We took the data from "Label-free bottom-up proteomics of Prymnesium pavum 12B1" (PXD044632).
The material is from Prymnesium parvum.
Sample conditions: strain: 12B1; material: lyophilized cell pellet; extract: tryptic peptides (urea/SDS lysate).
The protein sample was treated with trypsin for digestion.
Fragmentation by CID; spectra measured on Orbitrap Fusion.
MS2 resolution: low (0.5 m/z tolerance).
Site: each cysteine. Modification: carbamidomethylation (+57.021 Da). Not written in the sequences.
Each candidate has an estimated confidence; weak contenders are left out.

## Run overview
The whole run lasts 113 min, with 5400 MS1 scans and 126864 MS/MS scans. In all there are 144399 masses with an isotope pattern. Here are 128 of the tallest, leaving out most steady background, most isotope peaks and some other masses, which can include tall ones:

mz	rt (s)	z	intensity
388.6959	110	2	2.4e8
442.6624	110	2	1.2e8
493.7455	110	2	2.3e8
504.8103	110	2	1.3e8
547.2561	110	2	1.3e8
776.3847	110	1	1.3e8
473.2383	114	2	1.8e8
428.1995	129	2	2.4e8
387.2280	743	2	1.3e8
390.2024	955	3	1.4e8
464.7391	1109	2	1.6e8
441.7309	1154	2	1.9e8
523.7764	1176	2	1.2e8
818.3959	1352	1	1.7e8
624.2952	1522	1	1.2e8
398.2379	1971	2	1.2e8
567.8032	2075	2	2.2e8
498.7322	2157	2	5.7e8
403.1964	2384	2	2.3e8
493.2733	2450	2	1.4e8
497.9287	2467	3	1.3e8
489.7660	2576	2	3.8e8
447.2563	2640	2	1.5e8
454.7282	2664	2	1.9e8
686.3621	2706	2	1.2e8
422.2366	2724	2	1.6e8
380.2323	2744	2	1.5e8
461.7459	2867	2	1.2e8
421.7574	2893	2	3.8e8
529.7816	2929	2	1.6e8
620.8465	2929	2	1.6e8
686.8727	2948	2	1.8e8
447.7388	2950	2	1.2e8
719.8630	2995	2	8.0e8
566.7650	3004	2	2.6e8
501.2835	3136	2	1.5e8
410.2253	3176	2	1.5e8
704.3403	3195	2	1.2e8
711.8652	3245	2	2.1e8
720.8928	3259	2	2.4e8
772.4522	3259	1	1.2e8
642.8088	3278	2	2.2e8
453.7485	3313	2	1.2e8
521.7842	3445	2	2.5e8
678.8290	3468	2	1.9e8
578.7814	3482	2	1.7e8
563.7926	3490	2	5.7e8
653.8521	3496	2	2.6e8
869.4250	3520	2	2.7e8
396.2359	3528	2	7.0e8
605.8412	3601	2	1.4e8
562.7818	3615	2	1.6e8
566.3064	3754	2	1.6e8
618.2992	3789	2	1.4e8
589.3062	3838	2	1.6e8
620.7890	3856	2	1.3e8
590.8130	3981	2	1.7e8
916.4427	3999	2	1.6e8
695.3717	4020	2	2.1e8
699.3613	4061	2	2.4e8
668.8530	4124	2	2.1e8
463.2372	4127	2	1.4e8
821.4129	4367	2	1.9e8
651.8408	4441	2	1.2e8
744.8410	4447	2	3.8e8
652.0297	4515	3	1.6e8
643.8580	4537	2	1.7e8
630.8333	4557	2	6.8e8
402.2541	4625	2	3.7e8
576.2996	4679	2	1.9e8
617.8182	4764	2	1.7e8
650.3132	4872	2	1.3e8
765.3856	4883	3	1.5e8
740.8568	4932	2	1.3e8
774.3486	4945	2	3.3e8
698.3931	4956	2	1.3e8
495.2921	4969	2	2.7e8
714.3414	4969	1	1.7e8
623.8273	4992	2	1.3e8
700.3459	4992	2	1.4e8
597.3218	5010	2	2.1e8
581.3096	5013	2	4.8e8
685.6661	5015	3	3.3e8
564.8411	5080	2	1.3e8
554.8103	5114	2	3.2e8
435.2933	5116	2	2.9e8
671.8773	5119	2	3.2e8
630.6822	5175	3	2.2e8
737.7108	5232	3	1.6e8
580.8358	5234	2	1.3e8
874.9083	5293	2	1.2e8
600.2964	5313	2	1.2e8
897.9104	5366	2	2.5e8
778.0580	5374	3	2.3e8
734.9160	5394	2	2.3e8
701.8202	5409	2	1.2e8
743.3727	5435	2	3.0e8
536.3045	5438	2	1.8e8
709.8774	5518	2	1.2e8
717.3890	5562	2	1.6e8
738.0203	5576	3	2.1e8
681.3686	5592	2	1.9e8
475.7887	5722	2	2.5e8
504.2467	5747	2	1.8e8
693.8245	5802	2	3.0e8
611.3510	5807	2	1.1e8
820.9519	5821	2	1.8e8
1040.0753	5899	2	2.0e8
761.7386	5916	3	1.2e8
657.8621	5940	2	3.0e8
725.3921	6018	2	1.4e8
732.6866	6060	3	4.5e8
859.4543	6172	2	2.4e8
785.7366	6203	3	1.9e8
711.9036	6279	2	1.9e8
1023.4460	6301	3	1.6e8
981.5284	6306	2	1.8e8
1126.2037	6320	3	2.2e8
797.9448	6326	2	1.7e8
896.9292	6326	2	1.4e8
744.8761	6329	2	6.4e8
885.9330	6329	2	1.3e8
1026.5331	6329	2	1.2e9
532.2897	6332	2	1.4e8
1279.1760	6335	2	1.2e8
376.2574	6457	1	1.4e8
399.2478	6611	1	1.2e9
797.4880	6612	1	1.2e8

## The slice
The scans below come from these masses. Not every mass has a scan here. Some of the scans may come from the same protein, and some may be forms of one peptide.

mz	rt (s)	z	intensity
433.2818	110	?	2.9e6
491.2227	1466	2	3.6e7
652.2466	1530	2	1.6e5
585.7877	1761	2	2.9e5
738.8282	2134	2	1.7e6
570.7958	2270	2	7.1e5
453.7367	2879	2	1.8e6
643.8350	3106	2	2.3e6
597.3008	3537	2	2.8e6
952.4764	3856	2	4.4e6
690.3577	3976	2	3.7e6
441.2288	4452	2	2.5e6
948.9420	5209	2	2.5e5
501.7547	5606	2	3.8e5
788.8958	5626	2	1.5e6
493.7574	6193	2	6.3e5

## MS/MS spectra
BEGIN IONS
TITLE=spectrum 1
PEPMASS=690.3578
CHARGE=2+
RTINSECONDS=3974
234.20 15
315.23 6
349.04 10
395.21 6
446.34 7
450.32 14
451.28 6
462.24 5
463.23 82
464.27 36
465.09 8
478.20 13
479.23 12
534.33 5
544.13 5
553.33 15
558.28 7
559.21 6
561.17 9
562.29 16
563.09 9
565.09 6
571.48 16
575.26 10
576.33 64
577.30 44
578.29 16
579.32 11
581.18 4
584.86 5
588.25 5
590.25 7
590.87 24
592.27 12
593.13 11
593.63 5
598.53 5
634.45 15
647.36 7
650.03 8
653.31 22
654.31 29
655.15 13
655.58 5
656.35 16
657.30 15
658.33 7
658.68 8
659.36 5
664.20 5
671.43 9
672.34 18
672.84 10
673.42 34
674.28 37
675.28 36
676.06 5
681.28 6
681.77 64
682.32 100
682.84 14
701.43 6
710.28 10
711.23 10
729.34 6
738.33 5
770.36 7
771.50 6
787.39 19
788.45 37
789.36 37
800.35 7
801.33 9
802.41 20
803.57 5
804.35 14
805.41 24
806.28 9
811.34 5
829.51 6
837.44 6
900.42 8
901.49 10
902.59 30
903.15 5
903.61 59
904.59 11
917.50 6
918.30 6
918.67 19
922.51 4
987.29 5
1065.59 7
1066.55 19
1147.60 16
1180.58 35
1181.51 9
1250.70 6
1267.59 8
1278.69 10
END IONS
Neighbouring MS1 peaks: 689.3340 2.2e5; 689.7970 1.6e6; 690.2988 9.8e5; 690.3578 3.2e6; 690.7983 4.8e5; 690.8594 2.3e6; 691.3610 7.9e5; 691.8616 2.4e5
Candidate: ISNYNVIINDSK, probability 99%
Assigned peaks:
mz,ion
234.20,y2
315.23,b3
349.04,y3
446.34,y4-17
450.32,a4
463.23,y4
478.20,b4
558.28,y5-18
575.26,b5-17
576.33,y5
592.27,b5
671.43,y6-18
672.34,y6-17
673.42,b6-18
681.77,precursor-18^2+
682.32,precursor-17^2+
770.36,y7-18
787.39,b7-17
788.45,y7
804.35,b7
900.42,b8-17
902.59,y8
917.50,b8
1065.59,y9

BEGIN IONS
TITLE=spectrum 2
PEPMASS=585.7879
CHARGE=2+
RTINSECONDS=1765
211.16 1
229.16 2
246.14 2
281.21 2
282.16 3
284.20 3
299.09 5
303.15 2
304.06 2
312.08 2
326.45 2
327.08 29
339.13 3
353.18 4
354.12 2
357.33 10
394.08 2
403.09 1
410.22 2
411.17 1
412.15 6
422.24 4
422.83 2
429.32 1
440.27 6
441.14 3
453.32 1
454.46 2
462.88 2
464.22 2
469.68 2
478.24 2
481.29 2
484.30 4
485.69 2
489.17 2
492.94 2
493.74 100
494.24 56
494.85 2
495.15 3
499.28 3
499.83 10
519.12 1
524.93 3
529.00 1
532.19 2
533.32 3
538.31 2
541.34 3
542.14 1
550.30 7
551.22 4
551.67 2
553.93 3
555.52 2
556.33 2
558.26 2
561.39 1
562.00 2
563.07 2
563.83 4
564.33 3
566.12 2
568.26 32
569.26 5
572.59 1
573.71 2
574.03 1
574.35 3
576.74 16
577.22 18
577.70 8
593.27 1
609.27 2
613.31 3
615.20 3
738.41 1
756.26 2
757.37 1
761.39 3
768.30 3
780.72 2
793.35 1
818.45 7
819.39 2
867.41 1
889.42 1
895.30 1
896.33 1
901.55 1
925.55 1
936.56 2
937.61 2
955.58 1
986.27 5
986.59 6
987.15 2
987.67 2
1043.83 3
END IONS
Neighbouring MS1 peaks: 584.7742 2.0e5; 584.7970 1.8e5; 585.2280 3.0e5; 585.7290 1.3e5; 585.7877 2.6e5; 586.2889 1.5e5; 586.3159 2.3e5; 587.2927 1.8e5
Candidate: ALPAGAQEEER, probability 99%
Assigned peaks:
mz,ion
282.16,b3
353.18,b4
410.22,b5
481.29,b6
493.74,y9^2+
576.74,precursor-18^2+
761.39,y6
818.45,y7
819.39,y7 isotope
986.59,y9

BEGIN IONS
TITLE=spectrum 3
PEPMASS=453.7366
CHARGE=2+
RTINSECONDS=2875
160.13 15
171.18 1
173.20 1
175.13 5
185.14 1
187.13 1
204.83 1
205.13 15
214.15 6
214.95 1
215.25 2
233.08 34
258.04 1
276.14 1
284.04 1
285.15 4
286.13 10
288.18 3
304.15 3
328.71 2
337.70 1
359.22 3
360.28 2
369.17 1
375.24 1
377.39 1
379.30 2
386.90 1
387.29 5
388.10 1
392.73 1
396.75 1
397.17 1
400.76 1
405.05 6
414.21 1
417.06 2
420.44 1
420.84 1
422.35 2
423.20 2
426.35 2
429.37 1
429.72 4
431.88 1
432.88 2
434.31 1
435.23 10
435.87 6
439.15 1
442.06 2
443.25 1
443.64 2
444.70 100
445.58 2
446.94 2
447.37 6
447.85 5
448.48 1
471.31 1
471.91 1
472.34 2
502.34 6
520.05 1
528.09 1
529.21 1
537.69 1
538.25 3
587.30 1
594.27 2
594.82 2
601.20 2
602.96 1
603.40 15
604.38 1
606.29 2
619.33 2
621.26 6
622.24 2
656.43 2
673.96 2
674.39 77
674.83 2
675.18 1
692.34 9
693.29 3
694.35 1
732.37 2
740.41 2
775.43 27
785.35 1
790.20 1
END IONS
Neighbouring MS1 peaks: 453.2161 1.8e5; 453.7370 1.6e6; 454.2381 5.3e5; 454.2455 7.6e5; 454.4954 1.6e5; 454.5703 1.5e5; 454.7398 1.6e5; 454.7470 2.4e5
Candidate: MTATDVIR, probability 99%
Assigned peaks:
mz,ion
175.13,y1
205.13,a2
233.08,b2
286.13,b3-18
288.18,y2
304.15,b3
387.29,y3
388.10,y3 isotope
405.05,b4
444.70,precursor-18^2+
502.34,y4
601.20,b6-18
603.40,y5
604.38,y5 isotope
656.43,y6-18
674.39,y6
732.37,b7
775.43,y7

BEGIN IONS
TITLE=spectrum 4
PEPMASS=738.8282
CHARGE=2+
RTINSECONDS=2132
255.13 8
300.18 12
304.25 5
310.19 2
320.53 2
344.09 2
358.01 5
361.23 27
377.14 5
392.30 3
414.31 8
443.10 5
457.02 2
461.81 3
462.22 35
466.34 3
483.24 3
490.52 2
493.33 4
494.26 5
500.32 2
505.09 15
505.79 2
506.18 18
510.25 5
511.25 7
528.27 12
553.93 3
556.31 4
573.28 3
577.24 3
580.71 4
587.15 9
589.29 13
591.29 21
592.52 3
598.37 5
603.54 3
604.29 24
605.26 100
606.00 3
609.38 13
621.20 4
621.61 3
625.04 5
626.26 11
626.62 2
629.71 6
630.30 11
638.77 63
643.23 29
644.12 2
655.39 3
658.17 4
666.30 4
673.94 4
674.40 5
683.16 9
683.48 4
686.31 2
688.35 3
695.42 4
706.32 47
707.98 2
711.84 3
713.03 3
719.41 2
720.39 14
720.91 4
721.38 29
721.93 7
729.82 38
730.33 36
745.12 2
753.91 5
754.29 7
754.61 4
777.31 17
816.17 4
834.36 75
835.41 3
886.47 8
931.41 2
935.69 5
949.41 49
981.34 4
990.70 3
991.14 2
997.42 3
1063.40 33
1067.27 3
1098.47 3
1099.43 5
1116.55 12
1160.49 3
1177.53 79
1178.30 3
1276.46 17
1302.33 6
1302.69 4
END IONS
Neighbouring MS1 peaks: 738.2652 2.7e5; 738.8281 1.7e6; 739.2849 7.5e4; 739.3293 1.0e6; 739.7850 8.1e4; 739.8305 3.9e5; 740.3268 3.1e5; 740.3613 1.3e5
Candidate: SLVNNDGADETGER, probability 99%
Assigned peaks:
mz,ion
300.18,b3
304.25,y2
361.23,y3
414.31,b4
462.22,y4
500.32,a5
510.25,b5-18
511.25,b5-17
528.27,b5
573.28,y5-18
589.29,y11^2+
591.29,y5
626.26,b6-17
638.77,y12^2+
643.23,b6
644.12,b6 isotope
688.35,y6-18
706.32,y6
729.82,precursor-18^2+
754.29,b8-17
777.31,y7
834.36,y8
835.41,y8 isotope
886.47,b9
931.41,y9-18
949.41,y9
997.42,b10-18
1063.40,y10
1098.47,b11-18
1099.43,b11-17
1116.55,b11
1160.49,y11-17
1177.53,y11
1276.46,y12
1302.69,b13

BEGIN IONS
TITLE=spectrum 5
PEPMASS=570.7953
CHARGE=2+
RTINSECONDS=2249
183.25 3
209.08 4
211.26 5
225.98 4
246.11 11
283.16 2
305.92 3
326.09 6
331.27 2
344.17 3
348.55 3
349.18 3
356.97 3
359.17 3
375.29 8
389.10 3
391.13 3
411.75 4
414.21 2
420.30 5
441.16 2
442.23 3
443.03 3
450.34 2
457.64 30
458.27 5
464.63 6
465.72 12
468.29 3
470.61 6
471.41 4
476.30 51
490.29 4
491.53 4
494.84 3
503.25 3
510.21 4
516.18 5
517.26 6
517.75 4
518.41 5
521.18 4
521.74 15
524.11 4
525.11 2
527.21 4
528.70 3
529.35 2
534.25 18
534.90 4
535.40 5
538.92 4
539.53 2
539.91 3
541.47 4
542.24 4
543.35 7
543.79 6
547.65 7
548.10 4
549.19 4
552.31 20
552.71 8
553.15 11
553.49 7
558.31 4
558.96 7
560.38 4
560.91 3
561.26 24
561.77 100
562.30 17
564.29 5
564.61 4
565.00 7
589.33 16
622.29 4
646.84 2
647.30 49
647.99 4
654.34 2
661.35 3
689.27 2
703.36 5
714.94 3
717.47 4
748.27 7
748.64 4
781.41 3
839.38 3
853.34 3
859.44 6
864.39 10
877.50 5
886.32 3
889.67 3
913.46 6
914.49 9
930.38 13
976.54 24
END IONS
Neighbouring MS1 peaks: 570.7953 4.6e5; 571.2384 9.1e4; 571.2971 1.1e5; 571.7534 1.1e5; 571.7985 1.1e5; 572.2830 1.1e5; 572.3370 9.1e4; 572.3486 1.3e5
Candidate: EPPNNITEVK, probability 99%
Assigned peaks:
mz,ion
209.08,b2-18
246.11,y2
375.29,y3
420.30,b4-18
457.64,y8^2+
476.30,y4
534.25,b5-18
552.31,b5
561.77,precursor-18^2+
589.33,y5
647.30,b6-18
703.36,y6
877.50,b8-18
914.49,y8
976.54,b9-18

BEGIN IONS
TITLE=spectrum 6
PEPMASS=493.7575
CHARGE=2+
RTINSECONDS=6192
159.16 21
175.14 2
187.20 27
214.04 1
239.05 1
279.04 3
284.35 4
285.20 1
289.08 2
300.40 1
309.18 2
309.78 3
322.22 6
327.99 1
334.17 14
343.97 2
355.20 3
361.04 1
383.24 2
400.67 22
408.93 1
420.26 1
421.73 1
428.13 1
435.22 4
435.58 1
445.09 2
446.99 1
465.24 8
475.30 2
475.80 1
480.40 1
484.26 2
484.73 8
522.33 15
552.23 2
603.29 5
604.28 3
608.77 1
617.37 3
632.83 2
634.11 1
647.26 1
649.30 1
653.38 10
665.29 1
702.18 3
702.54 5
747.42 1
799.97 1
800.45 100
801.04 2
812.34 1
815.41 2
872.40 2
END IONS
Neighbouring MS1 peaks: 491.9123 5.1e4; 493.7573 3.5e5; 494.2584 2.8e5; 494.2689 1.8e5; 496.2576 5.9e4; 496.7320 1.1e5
Candidate: SVFMSLFR, probability 99%
Assigned peaks:
mz,ion
159.16,a2
187.20,b2
322.22,y2
334.17,b3
400.67,y6^2+
435.22,y3
465.24,b4
484.73,precursor-18^2+
522.33,y4
552.23,b5
653.38,y5
800.45,y6

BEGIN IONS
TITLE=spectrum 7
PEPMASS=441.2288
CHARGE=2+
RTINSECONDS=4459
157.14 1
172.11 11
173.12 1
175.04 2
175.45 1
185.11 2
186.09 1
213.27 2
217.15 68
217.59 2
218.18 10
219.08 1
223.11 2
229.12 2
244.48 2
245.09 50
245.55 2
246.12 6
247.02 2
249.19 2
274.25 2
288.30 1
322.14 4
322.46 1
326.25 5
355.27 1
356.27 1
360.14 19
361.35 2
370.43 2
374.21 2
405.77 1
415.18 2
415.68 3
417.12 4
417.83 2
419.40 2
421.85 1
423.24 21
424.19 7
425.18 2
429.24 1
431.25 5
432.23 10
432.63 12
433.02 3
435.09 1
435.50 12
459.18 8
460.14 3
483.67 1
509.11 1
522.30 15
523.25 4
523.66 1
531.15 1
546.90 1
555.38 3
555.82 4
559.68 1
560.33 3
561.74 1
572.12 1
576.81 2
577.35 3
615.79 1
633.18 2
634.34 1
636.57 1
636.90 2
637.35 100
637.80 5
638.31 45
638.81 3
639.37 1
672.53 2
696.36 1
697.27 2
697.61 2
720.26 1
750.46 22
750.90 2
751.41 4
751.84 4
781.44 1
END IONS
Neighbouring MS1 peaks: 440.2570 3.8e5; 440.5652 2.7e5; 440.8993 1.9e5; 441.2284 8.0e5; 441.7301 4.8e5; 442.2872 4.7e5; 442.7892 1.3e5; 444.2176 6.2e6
Candidate: MLDVTFR, probability 99%
Assigned peaks:
mz,ion
217.15,a2
245.09,b2
322.14,y2
360.14,b3
423.24,y3
424.19,y3 isotope
431.25,a4
432.23,precursor-18^2+
459.18,b4
460.14,b4 isotope
522.30,y4
523.25,y4 isotope
560.33,b5
637.35,y5
750.46,y6

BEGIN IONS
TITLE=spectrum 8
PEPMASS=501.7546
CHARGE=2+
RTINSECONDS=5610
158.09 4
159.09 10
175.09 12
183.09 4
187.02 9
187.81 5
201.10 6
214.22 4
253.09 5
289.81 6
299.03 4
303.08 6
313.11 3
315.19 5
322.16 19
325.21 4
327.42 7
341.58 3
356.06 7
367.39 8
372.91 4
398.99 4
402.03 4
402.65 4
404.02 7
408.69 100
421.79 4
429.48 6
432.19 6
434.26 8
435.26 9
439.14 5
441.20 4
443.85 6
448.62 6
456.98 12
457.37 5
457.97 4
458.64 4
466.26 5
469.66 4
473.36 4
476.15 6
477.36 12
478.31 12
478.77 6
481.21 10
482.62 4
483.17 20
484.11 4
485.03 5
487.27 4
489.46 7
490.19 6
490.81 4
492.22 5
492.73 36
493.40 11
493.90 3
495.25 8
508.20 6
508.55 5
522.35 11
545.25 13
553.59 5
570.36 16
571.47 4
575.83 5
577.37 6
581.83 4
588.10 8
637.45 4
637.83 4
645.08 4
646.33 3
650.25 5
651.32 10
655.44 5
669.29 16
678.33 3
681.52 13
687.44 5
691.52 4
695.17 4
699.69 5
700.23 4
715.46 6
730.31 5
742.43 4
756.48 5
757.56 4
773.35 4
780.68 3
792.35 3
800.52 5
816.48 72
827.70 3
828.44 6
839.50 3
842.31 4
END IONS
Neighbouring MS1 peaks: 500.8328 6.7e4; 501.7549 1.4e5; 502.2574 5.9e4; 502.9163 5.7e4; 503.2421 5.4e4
Compared with scan 6, the neutral mass is about 15.99 Da heavier. Shared peaks include scan 6's b2, y2, y3 and y4. Moved by the same mass, divided by the ion's charge: that scan's b4 to 481.21, y5 to 669.29, y6 to 816.48, y6^2+ to 408.69.
Candidate: SVFM(ox)SLFR, probability 99%
Assigned peaks:
mz,ion
158.09,y1-17
159.09,a2
175.09,y1
187.02,b2
322.16,y2
408.69,y6^2+
435.26,y3
481.21,b4
492.73,precursor-18^2+
522.35,y4
651.32,y5-18
669.29,y5
816.48,y6
828.44,b7

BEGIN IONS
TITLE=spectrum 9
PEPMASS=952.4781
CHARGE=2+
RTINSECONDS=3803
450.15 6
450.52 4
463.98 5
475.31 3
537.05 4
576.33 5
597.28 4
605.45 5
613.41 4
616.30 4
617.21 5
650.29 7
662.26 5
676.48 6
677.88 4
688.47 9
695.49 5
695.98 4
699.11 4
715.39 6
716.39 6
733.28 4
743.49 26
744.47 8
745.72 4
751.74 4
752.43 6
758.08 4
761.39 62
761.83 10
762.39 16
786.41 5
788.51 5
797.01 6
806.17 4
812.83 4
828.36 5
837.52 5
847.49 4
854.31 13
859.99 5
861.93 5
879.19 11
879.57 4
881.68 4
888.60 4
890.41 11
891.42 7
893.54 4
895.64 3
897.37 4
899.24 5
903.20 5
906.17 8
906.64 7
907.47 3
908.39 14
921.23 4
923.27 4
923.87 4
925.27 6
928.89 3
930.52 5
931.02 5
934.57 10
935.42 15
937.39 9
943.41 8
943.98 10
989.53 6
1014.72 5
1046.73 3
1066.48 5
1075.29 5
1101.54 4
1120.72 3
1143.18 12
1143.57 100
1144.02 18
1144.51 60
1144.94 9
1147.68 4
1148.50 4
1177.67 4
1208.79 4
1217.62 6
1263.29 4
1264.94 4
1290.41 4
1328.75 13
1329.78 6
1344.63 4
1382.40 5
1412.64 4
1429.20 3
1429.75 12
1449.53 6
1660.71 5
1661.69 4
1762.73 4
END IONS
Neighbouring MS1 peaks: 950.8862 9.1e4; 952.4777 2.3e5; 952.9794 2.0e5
Candidate: VIVYTGQPGVECTANAPK, probability 99%
Assigned peaks:
mz,ion
475.31,b4
576.33,b5
605.45,a6
743.49,b7-18
761.39,y7 or b7
890.41,y8
891.42,y8 isotope
943.41,precursor-18^2+
989.53,y9
1014.72,b10
1143.57,y11
1328.75,y13
1329.78,y13 isotope
1412.64,y14-17
1429.75,y14
1660.71,b16
1661.69,b16 isotope

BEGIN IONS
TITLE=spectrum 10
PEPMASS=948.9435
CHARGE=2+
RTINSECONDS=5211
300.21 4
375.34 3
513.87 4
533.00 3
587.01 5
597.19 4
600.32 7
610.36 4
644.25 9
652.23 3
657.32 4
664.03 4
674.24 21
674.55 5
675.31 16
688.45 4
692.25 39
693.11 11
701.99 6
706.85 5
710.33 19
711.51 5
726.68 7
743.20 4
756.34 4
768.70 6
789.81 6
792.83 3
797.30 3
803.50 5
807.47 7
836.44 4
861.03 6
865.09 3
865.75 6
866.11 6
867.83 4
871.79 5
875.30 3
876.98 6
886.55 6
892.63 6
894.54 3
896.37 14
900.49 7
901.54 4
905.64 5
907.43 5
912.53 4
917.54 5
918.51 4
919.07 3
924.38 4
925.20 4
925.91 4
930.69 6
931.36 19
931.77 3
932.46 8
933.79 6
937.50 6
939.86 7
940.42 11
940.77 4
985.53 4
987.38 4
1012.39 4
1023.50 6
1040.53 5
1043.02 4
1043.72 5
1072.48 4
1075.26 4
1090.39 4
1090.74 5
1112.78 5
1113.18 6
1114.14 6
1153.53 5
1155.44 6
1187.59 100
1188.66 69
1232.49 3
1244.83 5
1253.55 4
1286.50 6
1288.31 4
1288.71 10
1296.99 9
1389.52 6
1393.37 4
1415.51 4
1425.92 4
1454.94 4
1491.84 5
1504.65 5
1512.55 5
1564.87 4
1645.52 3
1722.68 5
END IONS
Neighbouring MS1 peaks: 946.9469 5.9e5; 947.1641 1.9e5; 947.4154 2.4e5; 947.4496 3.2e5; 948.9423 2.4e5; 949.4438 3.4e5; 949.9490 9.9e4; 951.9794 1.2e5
Candidate: ASSFDTTPPWYQQNVR, probability 90%
Assigned peaks:
mz,ion
644.25,y5
692.25,b7-18
693.11,b7-18 isotope
710.33,b7
711.51,b7 isotope
1072.48,b10-18
1187.59,y9
1188.66,y9 isotope
1253.55,b11
1288.71,y10

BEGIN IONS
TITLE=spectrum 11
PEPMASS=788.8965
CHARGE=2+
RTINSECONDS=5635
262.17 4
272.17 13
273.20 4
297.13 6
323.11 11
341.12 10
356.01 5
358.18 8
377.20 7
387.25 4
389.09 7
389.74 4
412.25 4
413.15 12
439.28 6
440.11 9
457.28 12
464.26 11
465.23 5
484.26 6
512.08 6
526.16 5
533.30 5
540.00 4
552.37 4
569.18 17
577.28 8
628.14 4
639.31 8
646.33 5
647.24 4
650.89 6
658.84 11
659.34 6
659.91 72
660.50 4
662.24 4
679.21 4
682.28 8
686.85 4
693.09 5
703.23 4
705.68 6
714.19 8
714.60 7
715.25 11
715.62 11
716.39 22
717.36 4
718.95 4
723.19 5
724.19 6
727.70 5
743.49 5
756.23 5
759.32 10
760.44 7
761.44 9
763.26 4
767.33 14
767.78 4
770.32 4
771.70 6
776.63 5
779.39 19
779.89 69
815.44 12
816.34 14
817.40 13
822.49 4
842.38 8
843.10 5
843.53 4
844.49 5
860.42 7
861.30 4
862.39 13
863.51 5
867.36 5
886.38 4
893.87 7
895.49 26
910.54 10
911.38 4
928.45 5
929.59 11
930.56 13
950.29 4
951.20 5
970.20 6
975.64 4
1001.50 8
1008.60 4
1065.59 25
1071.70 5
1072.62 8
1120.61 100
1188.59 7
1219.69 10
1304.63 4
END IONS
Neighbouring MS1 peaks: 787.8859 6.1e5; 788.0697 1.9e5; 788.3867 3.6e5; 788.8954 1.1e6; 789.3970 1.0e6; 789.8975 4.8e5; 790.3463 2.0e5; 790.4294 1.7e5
Candidate: QTQVPIFADLSDSR, probability 99%
Assigned peaks:
mz,ion
262.17,y2
341.12,b3-17
358.18,b3
377.20,y3
439.28,b4-18
440.11,b4-17
457.28,b4
464.26,y4
577.28,y5
639.31,a6
763.26,y7
779.89,precursor-18^2+
910.54,y8
911.38,y8 isotope
1120.61,y10
1219.69,y11

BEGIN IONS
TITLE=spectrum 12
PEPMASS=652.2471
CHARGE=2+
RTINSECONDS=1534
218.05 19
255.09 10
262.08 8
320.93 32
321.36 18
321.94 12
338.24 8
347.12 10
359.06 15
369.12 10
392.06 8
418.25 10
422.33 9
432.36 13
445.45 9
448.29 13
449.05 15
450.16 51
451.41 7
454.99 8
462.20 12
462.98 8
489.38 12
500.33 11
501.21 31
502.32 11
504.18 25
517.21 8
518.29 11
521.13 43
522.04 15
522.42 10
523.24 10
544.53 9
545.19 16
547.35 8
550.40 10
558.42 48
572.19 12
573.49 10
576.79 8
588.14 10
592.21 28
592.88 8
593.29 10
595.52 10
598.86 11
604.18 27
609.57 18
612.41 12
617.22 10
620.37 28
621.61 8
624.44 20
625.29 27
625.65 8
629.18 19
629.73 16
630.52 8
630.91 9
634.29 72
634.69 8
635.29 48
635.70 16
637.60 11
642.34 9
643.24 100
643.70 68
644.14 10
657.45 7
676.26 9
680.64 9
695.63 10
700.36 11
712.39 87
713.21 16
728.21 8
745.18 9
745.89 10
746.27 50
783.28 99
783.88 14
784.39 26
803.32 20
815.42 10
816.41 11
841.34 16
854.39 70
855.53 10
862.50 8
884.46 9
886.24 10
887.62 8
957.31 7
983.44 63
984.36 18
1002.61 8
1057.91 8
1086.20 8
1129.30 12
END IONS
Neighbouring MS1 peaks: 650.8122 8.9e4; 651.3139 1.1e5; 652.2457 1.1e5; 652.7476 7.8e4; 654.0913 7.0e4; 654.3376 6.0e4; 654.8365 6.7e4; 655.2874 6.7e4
Candidate: CCEAASYDEAK, probability 99%
Assigned peaks:
mz,ion
218.05,y2
320.93,b2
347.12,y3
450.16,b3
462.20,y4
521.13,b4
522.04,b4 isotope
592.21,b5
625.29,y5
643.24,precursor-18^2+
712.39,y6
713.21,y6 isotope
783.28,y7
854.39,y8
855.53,y8 isotope
957.31,b8
983.44,y9
984.36,y9 isotope

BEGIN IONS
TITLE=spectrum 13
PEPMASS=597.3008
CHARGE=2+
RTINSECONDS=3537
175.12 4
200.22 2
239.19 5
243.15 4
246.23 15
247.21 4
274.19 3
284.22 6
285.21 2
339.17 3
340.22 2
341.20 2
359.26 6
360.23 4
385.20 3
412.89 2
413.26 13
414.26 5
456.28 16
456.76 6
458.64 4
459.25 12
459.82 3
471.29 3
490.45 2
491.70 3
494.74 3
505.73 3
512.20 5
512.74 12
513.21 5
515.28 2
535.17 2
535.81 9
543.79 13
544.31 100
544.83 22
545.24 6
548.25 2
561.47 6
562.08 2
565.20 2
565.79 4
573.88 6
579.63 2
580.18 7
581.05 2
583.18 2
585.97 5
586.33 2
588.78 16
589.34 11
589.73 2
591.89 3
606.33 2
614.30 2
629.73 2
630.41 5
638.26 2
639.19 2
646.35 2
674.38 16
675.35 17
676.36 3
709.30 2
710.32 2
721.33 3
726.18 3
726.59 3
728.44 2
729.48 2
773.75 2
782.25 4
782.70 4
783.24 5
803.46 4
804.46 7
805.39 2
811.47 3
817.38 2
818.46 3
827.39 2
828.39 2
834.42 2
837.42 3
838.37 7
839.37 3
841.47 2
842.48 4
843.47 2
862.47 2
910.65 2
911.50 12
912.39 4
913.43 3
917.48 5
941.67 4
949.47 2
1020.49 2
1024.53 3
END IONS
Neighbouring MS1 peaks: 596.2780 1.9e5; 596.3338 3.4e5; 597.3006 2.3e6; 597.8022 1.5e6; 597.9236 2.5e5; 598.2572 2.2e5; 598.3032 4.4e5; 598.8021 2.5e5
Candidate: unidentified

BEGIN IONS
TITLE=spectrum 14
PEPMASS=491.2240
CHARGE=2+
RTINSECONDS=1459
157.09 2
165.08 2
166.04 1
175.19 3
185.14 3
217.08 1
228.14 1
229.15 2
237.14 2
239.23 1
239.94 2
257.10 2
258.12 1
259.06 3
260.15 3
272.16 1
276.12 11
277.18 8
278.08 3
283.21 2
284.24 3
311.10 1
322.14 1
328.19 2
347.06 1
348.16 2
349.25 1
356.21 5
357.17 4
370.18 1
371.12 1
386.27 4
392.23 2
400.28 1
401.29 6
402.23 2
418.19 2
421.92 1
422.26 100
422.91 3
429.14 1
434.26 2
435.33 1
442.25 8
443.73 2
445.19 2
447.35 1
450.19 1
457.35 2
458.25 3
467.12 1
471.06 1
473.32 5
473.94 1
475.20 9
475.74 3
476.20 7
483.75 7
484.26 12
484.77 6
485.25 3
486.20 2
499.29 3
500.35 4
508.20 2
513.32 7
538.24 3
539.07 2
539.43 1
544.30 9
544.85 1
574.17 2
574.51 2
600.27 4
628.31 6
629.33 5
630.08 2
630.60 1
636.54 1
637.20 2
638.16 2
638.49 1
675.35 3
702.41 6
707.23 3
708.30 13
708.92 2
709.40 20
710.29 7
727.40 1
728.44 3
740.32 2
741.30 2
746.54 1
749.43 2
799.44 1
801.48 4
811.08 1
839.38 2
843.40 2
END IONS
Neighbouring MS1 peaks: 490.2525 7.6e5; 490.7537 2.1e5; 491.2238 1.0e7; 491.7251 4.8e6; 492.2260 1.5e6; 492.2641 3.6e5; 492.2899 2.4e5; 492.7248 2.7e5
Candidate: unknown

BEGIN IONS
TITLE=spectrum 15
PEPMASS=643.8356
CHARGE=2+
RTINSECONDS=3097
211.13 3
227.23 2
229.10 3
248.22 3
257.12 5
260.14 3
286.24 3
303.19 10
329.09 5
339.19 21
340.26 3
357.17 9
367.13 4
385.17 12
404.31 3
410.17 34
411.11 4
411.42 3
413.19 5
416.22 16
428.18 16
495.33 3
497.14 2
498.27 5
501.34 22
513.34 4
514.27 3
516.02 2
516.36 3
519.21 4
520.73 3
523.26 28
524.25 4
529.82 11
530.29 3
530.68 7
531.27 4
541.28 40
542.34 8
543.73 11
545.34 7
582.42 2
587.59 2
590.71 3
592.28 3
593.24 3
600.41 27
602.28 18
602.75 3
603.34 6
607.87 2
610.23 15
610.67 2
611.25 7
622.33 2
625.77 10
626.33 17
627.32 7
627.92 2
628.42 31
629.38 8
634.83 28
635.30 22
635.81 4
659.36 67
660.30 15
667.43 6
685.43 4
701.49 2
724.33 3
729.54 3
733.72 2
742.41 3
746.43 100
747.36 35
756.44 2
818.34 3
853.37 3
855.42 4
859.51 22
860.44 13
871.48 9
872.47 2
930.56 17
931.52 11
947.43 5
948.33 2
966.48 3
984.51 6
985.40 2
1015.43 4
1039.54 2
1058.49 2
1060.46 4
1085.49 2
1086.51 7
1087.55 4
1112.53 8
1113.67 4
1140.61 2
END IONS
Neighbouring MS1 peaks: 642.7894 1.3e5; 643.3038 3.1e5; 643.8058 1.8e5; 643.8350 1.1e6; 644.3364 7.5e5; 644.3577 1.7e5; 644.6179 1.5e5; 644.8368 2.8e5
Candidate: EVQALSGGELQR, probability 99%
Assigned peaks:
mz,ion
211.13,b2-18
229.10,b2
303.19,y2
329.09,a3
339.19,b3-18
357.17,b3
410.17,b4-18
416.22,y3
428.18,b4
513.34,a5
523.26,b5-18
529.82,y10^2+
541.28,b5
542.34,b5 isotope
545.34,y4
602.28,y5
628.42,b6
629.38,b6 isotope
634.83,precursor-18^2+
659.36,y6
660.30,y6 isotope
667.43,b7-18
685.43,b7
724.33,b8-18
742.41,b8
746.43,y7
747.36,y7 isotope
853.37,b9-18
859.51,y8
860.44,y8 isotope
871.48,b9
872.47,b9 isotope
930.56,y9
931.52,y9 isotope
966.48,b10-18
984.51,b10
985.40,b10 isotope
1058.49,y10
1112.53,b11
1113.67,b11 isotope
1140.61,y11-17

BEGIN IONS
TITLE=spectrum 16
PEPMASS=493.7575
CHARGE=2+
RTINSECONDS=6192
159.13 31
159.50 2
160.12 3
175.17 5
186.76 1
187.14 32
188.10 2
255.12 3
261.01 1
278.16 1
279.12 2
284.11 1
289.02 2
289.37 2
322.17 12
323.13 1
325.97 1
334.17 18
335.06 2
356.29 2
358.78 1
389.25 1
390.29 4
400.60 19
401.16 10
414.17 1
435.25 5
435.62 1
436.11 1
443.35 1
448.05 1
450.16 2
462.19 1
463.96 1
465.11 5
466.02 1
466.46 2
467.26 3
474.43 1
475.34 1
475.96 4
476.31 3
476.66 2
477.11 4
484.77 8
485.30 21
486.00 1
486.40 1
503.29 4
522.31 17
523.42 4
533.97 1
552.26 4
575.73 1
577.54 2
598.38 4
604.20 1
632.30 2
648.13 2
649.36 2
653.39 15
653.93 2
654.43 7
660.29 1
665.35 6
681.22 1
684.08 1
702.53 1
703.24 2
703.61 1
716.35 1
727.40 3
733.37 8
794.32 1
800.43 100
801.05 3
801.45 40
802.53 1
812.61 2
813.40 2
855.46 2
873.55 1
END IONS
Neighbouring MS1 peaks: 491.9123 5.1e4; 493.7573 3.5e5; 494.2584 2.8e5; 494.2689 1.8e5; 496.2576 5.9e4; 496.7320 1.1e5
Same precursor as scan 6 and at about the same time. The peaks in common include that scan's b4, b5, y2, y3, y4, y5, y6 and y6^2+.
Candidate: SVFMSLFR, probability 99%
Assigned peaks:
mz,ion
159.13,a2
175.17,y1
187.14,b2
322.17,y2
334.17,b3
400.60,y6^2+
435.25,y3
465.11,b4
466.02,b4 isotope
484.77,precursor-18^2+
522.31,y4
523.42,y4 isotope
552.26,b5
653.39,y5
665.35,b6
800.43,y6

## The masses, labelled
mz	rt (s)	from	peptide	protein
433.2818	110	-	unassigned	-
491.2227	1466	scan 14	unassigned	-
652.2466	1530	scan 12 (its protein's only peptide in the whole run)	CCEAASYDEAK	Protein tyrosine phosphatase type IVA 3 (A0AB34IXL7) (rests on one peptide)
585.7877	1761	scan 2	ALPAGAQEEER	peptidylprolyl isomerase (A0AB34IWL3)
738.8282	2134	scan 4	SLVNNDGADETGER	ABC transporter domain-containing protein (A0AB34JM39)
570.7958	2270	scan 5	EPPNNITEVK	Uncharacterized protein (A0AB34IRW5)
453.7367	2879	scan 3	MTATDVIR	ABC transporter domain-containing protein (A0AB34JM39)
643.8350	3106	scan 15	EVQALSGGELQR	ABC transporter domain-containing protein (A0AB34JM39)
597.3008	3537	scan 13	unassigned	-
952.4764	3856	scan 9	VIVYTGQPGVECTANAPK	ABC transporter domain-containing protein (A0AB34JM39)
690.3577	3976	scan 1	ISNYNVIINDSK	Uncharacterized protein (A0AB34IRW5)
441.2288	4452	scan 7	MLDVTFR	ABC transporter domain-containing protein (A0AB34JM39)
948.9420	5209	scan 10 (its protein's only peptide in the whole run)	ASSFDTTPPWYQQNVR	RGS domain-containing protein (A0AB34K3N5) (rests on one peptide)
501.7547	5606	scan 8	SVFM(ox)SLFR	cGMP-dependent protein kinase (A0AB34JGA2)
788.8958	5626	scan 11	QTQVPIFADLSDSR	cGMP-dependent protein kinase (A0AB34JGA2)
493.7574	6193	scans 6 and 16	SVFMSLFR	cGMP-dependent protein kinase (A0AB34JGA2)

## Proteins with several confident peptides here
- Scans 1 and 5: 2 peptides of Uncharacterized protein (AB1Y20_010413, A0AB34IRW5). These scans cover residues 37-48 and 131-140 of its 158 residues.
- Scans 3, 4, 7, 9 and 15: 5 peptides of ABC transporter domain-containing protein (AB1Y20_017959, A0AB34JM39). These scans cover residues 225-236, 265-286, 593-610 and 622-628 of its 680 residues.
- Scans 6, 8, 11 and 16: 2 peptides of cGMP-dependent protein kinase (AB1Y20_022427, A0AB34JGA2). These scans cover residues 318-331 and 427-434 of its 603 residues.